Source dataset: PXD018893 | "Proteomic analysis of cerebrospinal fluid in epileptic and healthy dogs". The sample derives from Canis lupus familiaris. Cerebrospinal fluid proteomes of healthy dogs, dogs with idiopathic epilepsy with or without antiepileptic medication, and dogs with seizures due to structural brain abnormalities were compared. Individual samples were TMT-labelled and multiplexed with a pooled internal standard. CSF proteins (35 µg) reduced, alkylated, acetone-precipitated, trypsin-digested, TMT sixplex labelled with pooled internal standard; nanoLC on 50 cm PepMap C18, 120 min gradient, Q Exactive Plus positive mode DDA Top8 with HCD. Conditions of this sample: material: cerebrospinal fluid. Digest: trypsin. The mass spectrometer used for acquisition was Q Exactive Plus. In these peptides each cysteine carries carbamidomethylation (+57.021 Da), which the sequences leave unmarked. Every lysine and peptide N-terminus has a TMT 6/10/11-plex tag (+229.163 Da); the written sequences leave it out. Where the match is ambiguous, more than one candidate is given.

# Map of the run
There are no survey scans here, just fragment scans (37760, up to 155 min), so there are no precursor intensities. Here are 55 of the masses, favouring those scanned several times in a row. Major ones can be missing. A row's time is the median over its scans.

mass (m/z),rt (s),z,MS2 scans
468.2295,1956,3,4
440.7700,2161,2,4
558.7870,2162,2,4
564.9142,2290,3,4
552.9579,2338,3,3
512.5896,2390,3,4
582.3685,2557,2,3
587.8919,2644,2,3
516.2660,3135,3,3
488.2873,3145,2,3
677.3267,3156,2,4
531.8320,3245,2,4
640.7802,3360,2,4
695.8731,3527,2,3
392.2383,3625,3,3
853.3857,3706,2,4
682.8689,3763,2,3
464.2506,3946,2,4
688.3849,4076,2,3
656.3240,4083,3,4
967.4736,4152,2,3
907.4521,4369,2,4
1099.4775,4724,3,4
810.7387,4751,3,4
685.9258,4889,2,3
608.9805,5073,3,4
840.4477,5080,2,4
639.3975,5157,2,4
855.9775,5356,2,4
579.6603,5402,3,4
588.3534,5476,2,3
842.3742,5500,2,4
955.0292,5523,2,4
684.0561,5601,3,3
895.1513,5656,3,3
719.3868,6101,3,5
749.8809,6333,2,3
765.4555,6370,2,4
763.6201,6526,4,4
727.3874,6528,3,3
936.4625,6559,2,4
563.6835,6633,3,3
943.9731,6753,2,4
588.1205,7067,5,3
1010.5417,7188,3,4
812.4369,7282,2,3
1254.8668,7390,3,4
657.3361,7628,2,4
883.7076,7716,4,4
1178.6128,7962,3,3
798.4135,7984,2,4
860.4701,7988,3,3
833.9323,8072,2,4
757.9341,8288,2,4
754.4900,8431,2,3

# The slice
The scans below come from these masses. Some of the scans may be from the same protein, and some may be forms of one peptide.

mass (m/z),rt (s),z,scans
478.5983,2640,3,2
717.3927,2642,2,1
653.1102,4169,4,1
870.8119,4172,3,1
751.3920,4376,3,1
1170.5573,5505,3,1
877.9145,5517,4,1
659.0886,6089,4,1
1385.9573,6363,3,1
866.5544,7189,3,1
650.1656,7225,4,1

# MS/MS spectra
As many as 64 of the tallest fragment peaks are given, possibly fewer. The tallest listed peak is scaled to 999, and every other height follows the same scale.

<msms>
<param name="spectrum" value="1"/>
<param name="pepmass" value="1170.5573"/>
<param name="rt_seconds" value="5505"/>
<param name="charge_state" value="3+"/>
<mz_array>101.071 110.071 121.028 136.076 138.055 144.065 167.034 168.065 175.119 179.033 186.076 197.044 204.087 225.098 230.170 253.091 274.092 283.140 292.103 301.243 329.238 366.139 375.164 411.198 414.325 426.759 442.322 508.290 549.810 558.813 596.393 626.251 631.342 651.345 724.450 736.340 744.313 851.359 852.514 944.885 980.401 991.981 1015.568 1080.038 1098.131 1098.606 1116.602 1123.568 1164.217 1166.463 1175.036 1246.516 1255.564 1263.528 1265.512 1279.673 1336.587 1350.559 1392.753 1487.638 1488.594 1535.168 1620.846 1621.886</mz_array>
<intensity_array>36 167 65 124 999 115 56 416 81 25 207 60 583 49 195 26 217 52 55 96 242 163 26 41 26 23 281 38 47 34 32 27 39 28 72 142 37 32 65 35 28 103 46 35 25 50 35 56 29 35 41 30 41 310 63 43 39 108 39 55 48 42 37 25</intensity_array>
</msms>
Suggested sequence: VLPGQQYTYILDASQDHSPGEEDSNCVTR as its M+1 isotope
Certainty: 0.99
Interpreted peaks:
175.119	y1
736.340	y6
851.359	y7
980.401	y8
1166.463	y10
1263.528	y11
1350.559	y12
1487.638	y13
744.313	y13^2
944.885	y17^2
329.238	b1
442.322	b2
596.393	b4
724.450	b5
852.514	b6
1015.568	b7
1279.673	b9
1392.753	b10
1080.038	b17^2
1123.568	b18^2
1246.516	y11-17
1098.606	b8-18
301.243	a1
414.325	a2
1164.217	p-18^3
283.140	internal-PGQ
411.198	internal-PGQQ
101.071	Q immonium
110.071	H immonium
136.076	Y immonium
230.170	intact tag

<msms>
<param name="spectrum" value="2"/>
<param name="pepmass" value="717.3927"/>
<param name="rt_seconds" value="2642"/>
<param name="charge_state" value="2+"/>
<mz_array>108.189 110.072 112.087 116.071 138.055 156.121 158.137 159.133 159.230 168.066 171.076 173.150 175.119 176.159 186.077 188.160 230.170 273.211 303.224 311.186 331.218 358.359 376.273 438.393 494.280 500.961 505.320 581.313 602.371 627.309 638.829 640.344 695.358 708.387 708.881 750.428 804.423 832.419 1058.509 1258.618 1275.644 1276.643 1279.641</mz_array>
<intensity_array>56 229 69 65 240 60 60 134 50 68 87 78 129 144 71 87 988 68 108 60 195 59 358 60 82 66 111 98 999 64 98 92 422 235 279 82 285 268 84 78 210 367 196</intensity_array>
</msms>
Suggested sequence: TYSNHPEK
Certainty: 0.99
Interpreted peaks:
376.273	y1
505.320	y2
602.371	y3
331.218	b1
494.280	b2
581.313	b3
695.358	b4
832.419	b5
1058.509	b7
303.224	a1
804.423	a5
708.387	p-18^2
708.881	p-17^2
110.072	H immonium
230.170	intact tag

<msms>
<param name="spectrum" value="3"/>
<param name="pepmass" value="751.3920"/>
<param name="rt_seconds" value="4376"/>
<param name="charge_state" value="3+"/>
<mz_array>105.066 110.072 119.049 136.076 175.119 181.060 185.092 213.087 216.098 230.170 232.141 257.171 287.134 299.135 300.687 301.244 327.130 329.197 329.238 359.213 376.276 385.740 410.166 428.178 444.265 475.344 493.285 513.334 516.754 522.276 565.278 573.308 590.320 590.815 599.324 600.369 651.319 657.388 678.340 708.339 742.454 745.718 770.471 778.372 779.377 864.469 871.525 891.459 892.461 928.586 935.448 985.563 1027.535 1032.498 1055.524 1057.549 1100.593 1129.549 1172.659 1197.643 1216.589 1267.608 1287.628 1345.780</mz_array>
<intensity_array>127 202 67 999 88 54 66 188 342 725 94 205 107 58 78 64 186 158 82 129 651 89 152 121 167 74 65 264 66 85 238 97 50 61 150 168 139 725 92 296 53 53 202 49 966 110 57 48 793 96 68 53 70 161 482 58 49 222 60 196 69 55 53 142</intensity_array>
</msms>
Suggested sequence: EYEGAIYPDNTIGSHK
Certainty: 0.99
Interpreted peaks:
376.276	y1
513.334	y2
257.171	y2^2
600.369	y3
300.687	y3^2
657.388	y4
329.197	y4^2
770.471	y5
385.740	y5^2
871.525	y6
985.563	y7
493.285	y7^2
1100.593	y8
1197.643	y9
599.324	y9^2
359.213	b1
522.276	b2
651.319	b3
708.339	b4
779.377	b5
892.461	b6
1055.524	b7
1267.608	b9
590.320	y9-18^2
590.815	y9-17^2
864.469	a6
1027.535	a7
745.718	p-17^3
185.092	internal-PD-28
213.087	internal-PD
216.098	internal-NT
327.130	internal-PDN
428.178	internal-PDNT
110.072	H immonium
136.076	Y immonium
230.170	intact tag

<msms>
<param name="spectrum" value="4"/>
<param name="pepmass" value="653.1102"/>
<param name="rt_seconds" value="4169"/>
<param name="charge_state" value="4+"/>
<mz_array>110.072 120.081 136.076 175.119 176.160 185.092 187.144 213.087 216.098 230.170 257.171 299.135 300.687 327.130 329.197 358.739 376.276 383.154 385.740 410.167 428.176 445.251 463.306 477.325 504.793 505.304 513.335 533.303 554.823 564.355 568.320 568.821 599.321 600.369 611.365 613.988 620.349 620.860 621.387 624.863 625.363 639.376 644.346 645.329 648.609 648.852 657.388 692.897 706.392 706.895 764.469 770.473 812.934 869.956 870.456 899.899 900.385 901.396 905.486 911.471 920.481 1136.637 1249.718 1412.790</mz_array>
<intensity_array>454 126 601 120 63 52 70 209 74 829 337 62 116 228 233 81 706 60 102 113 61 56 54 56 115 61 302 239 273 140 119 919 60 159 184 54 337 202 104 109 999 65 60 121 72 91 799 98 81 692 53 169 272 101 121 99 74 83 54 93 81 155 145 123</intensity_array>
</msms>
Against scan 3, this peptide measures about 357.26 Da heavier. The peaks in common include that scan's y2^2, y3, y3^2, y4, y4^2, y5, y5^2 and y9^2. Moved by the same mass: that scan's b5 to 1136.637 (b6 here), b6 to 1249.718 (b7 here), b7 to 1412.790 (b8 here).
Suggested sequence: KEYEGAIYPDNTIGSHK
Certainty: 0.99
Interpreted peaks:
376.276	y1
513.335	y2
257.171	y2^2
600.369	y3
300.687	y3^2
657.388	y4
329.197	y4^2
770.473	y5
385.740	y5^2
599.321	y9^2
358.739	b2^2
504.793	b4^2
533.303	b5^2
1136.637	b6
568.821	b6^2
1249.718	b7
625.363	b7^2
1412.790	b8
706.895	b8^2
812.934	b10^2
869.956	b11^2
920.481	b12^2
639.376	y4-18
911.471	b12-18^2
648.609	p-18^4
648.852	p-17^4
185.092	internal-PD-28
213.087	internal-PD
216.098	internal-NT
327.130	internal-PDN
428.176	internal-PDNT
110.072	H immonium
136.076	Y immonium
230.170	intact tag
870.456	b11^2 M+1

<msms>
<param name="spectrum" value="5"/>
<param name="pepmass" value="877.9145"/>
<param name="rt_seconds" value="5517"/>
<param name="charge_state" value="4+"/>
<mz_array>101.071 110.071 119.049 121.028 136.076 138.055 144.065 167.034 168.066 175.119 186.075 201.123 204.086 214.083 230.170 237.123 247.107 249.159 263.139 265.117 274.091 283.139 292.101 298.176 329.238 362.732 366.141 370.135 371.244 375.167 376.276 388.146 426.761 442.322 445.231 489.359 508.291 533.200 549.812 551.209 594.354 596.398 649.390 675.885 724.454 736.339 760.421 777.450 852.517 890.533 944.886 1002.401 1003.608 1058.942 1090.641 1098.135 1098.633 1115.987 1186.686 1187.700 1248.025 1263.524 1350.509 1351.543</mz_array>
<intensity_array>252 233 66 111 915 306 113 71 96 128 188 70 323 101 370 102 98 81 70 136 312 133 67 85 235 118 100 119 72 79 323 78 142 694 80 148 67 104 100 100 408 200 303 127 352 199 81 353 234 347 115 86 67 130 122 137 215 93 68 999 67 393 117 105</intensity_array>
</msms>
Suggested sequence: VLPGQQYTYILDASQDHSPGEEDSNCVTR
Certainty: 0.90
Interpreted peaks:
175.119	y1
736.339	y6
1263.524	y11
944.886	y17^2
1002.401	y18^2
1058.942	y19^2
329.238	b1
442.322	b2
596.398	b4
724.454	b5
852.517	b6
283.139	internal-PGQ
101.071	Q immonium
110.071	H immonium
136.076	Y immonium
230.170	intact tag

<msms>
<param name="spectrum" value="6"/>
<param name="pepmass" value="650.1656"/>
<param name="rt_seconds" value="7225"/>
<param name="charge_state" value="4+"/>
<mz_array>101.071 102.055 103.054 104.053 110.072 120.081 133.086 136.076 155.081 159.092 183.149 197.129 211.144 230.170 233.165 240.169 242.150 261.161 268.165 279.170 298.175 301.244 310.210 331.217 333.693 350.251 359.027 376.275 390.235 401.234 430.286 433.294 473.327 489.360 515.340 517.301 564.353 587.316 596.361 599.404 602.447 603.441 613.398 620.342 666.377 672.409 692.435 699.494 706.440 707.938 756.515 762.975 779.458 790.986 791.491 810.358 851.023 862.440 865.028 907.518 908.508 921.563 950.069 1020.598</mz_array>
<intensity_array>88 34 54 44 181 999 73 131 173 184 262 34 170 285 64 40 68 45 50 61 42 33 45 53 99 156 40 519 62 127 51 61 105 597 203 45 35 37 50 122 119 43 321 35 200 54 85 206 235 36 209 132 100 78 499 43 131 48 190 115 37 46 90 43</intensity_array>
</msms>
Suggested sequence: TVIEKPVWLGFLGPIIK
Certainty: 0.99
Interpreted peaks:
376.275	y1
489.360	y2
602.447	y3
699.494	y4
350.251	y4^2
756.515	y5
331.217	b1
430.286	b2
672.409	b4
515.340	b5^2
613.398	b7^2
706.440	b8^2
762.975	b9^2
791.491	b10^2
865.028	b11^2
921.563	b12^2
950.069	b13^2
155.081	internal-GP
183.149	internal-PI-28
197.129	internal-PV
211.144	internal-PI
233.165	internal-FL-28
261.161	internal-FL
268.165	internal-LGP
102.055	E immonium
120.081	F immonium
159.092	W immonium
230.170	intact tag

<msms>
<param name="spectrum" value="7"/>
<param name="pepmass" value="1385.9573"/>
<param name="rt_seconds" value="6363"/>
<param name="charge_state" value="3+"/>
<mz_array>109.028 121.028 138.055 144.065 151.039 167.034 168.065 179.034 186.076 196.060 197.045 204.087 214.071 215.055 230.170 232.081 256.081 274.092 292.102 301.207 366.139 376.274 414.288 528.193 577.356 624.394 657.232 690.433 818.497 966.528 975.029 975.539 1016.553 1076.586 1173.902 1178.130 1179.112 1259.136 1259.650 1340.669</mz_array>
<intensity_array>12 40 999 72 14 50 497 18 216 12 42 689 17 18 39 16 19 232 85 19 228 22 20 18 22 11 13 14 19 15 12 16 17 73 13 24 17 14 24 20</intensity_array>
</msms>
Suggested sequence: ALYLQYTN(HexNAc4Hex5NeuAc2)ETFK as its M+2 isotope
Certainty: 0.90
Interpreted peaks:
376.274	y1
624.394	y3
1259.650	y8
301.207	b1
414.288	b2
577.356	b3
690.433	b4
818.497	b5
138.055	HexNAc fragment
144.065	HexNAc fragment
168.065	HexNAc-2H2O
186.076	HexNAc-H2O
204.087	HexNAc
274.092	NeuAc-H2O
292.102	NeuAc
366.139	HexHexNAc
528.193	Hex2HexNAc
657.232	HexHexNAcNeuAc
975.029	Y0^2
1076.586	Y1^2
1178.130	Y2^2
1259.136	Y3^2
230.170	intact tag
975.539	Y0^2 M+1

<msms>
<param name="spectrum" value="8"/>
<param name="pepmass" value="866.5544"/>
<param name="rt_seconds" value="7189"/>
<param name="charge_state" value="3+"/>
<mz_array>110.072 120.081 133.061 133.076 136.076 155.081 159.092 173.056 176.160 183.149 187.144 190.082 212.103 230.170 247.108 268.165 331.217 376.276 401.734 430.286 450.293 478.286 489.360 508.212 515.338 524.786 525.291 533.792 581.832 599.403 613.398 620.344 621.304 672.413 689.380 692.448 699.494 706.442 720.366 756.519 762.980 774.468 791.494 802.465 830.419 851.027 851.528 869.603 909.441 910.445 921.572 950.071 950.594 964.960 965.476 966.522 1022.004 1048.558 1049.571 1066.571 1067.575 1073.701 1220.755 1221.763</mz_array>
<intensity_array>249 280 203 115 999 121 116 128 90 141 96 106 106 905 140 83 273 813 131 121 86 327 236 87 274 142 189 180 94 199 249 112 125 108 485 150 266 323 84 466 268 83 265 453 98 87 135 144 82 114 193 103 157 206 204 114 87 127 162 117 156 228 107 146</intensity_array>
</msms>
The same neutral mass as scan 6, in a different charge state. Shared peaks include scan 6's b9^2, b10^2, b12^2, b13^2, y1, y2, y4 and y5.
Suggested sequence: TVIEKPVWLGFLGPIIK
Certainty: 0.99
Interpreted peaks:
376.276	y1
489.360	y2
699.494	y4
756.519	y5
869.603	y6
1073.701	y8
331.217	b1
430.286	b2
672.413	b4
515.338	b5^2
613.398	b7^2
706.442	b8^2
762.980	b9^2
791.494	b10^2
921.572	b12^2
950.071	b13^2
268.165	internal-LGP
120.081	F immonium
159.092	W immonium
230.170	intact tag

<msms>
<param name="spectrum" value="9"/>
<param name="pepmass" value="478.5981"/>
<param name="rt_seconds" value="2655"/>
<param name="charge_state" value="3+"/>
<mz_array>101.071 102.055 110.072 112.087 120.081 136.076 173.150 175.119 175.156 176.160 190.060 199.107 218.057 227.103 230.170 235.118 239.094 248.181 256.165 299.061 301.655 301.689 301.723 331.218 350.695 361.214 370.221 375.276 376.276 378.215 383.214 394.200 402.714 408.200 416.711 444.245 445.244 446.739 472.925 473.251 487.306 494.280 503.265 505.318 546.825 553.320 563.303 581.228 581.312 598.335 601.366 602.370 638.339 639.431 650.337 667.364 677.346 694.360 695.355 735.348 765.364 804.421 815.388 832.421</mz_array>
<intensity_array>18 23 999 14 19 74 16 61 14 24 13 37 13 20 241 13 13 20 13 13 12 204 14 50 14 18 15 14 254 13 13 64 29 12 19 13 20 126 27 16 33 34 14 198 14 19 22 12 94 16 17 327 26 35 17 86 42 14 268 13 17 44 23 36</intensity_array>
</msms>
Same neutral mass as scan 2, in a different charge state and at about the same time. The peaks in common include scan 2's b1, b2, b3, b4, b5, y1, y2 and y3.
Suggested sequence: TYSNHPEK
Certainty: 0.99
Interpreted peaks:
376.276	y1
505.318	y2
602.370	y3
301.689	y3^2
370.221	y4^2
331.218	b1
494.280	b2
581.312	b3
695.355	b4
832.421	b5
416.711	b5^2
487.306	y2-18
361.214	y4-18^2
563.303	b3-18
677.346	b4-18
815.388	b5-17
408.200	b5-17^2
553.320	a3
667.364	a4
804.421	a5
472.925	p-17^3
199.107	internal-PE-28
227.103	internal-PE
235.118	internal-HP
102.055	E immonium
110.072	H immonium
136.076	Y immonium
230.170	intact tag

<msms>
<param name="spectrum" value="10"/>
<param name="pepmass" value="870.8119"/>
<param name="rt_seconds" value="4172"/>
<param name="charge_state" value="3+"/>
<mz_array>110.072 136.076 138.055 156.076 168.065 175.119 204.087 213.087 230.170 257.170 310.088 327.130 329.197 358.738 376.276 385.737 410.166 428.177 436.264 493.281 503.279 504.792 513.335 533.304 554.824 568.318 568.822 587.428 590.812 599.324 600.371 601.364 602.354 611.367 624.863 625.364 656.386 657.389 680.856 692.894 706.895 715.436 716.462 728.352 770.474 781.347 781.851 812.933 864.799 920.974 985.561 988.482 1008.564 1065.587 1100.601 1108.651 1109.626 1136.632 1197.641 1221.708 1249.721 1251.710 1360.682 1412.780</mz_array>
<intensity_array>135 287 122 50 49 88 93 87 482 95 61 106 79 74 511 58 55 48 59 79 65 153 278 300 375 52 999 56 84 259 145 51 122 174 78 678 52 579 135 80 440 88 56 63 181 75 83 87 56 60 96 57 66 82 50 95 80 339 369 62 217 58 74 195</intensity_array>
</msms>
Suggested sequence: KEYEGAIYPDNTIGSHK as its M+1 isotope
Certainty: 0.99
Interpreted peaks:
376.276	y1
513.335	y2
257.170	y2^2
600.371	y3
657.389	y4
329.197	y4^2
770.474	y5
385.737	y5^2
436.264	y6^2
985.561	y7
493.281	y7^2
1100.601	y8
1197.641	y9
599.324	y9^2
680.856	y10^2
587.428	b1
716.462	b2
358.738	b2^2
1008.564	b4
504.792	b4^2
1065.587	b5
533.304	b5^2
1136.632	b6
568.822	b6^2
1249.721	b7
625.364	b7^2
1412.780	b8
706.895	b8^2
812.933	b10^2
590.812	y9-17^2
864.799	p-17^3
213.087	internal-PD
327.130	internal-PDN
428.177	internal-PDNT
110.072	H immonium
136.076	Y immonium
230.170	intact tag

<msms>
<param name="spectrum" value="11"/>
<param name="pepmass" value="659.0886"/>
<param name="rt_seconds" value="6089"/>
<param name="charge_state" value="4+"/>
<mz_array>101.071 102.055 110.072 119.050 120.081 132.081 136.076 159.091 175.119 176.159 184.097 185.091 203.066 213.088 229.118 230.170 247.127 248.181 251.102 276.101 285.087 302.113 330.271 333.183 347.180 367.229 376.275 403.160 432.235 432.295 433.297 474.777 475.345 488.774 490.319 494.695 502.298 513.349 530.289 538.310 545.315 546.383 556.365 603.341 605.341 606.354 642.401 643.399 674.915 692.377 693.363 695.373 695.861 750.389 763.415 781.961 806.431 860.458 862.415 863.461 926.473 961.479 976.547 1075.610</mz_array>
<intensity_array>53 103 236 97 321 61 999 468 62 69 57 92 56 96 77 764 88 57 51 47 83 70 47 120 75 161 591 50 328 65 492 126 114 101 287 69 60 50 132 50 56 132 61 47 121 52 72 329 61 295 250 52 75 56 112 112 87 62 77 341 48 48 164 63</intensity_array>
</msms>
Suggested sequence: HYYIGIVETTWDYASDNK
Certainty: 0.99
Interpreted peaks:
376.275	y1
490.319	y2
605.341	y3
692.377	y4
763.415	y5
926.473	y6
367.229	b1
530.289	b2
693.363	b3
347.180	b3^2
806.431	b4
863.461	b5
432.235	b5^2
976.547	b6
488.774	b6^2
1075.610	b7
538.310	b7^2
502.298	a2
203.066	internal-SD
229.118	internal-VE
302.113	internal-WD
403.160	internal-TWD
102.055	E immonium
110.072	H immonium
136.076	Y immonium
159.091	W immonium
230.170	intact tag

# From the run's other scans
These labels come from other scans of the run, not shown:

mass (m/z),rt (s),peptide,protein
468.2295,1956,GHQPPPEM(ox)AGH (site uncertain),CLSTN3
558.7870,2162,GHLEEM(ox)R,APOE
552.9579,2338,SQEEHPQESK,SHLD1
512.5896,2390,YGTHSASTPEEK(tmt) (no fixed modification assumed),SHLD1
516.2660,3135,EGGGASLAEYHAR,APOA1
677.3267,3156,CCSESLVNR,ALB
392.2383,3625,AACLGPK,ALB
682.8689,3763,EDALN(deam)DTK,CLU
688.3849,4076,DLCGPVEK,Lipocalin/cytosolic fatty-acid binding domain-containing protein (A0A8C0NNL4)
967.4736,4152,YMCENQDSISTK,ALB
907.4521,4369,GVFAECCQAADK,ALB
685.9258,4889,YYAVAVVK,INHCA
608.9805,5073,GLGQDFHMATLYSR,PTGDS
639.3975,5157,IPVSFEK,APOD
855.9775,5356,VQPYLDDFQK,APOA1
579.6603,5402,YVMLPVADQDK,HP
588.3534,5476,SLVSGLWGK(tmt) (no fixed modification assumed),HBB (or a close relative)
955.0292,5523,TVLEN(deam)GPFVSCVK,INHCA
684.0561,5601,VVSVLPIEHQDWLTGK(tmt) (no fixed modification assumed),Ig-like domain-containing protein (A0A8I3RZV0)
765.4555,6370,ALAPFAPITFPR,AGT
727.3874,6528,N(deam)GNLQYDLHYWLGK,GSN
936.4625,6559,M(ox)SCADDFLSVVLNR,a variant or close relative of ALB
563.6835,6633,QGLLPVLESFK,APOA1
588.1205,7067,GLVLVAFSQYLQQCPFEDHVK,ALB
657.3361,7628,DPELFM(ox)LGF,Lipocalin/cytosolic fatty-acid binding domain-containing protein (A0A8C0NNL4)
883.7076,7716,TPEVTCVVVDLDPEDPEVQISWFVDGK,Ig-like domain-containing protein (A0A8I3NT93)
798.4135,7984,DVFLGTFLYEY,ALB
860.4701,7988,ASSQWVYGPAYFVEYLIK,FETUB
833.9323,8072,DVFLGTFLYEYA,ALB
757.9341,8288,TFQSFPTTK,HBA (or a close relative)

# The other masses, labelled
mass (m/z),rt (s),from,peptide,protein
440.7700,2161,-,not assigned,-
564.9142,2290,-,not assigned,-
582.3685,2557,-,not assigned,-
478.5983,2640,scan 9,TYSNHPEK,a variant or close relative of Ceruloplasmin (A0A8C0S5L9)
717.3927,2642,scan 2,TYSNHPEK,a variant or close relative of Ceruloplasmin (A0A8C0S5L9)
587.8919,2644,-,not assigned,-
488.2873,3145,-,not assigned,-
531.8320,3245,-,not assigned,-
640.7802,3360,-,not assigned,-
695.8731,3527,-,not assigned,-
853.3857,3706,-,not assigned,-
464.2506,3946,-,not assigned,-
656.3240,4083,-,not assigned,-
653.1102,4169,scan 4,KEYEGAIYPDNTIGSHK,Ceruloplasmin (A0A8C0S5L9)
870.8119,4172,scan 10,KEYEGAIYPDNTIGSHK as its M+1 isotope,Ceruloplasmin (A0A8C0S5L9)
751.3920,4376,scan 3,EYEGAIYPDNTIGSHK,Ceruloplasmin (A0A8C0S5L9)
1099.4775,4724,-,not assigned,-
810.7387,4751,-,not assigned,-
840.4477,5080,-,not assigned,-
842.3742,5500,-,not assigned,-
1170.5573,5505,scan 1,VLPGQQYTYILDASQDHSPGEEDSNCVTR as its M+1 isotope,Ceruloplasmin (A0A8C0S5L9)
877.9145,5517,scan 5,VLPGQQYTYILDASQDHSPGEEDSNCVTR,Ceruloplasmin (A0A8C0S5L9)
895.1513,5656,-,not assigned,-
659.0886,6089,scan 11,HYYIGIVETTWDYASDNK,Ceruloplasmin (A0A8C0S5L9)
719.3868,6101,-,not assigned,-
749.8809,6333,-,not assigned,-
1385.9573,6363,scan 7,ALYLQYTN(HexNAc4Hex5NeuAc2)ETFK as its M+2 isotope,Ceruloplasmin (A0A8C0S5L9)
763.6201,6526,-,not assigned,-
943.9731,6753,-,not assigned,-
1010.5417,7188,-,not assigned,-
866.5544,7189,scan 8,TVIEKPVWLGFLGPIIK,Ceruloplasmin (A0A8C0S5L9)
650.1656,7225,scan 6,TVIEKPVWLGFLGPIIK,Ceruloplasmin (A0A8C0S5L9)
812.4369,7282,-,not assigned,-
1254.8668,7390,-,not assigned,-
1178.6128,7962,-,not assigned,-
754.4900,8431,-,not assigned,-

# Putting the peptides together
- Scans 1, 2, 3, 4, 5, 6, 7, 8, 9, 10 and 11: 7 peptides of Ceruloplasmin (CP, A0A8C0S5L9) or of its close relatives.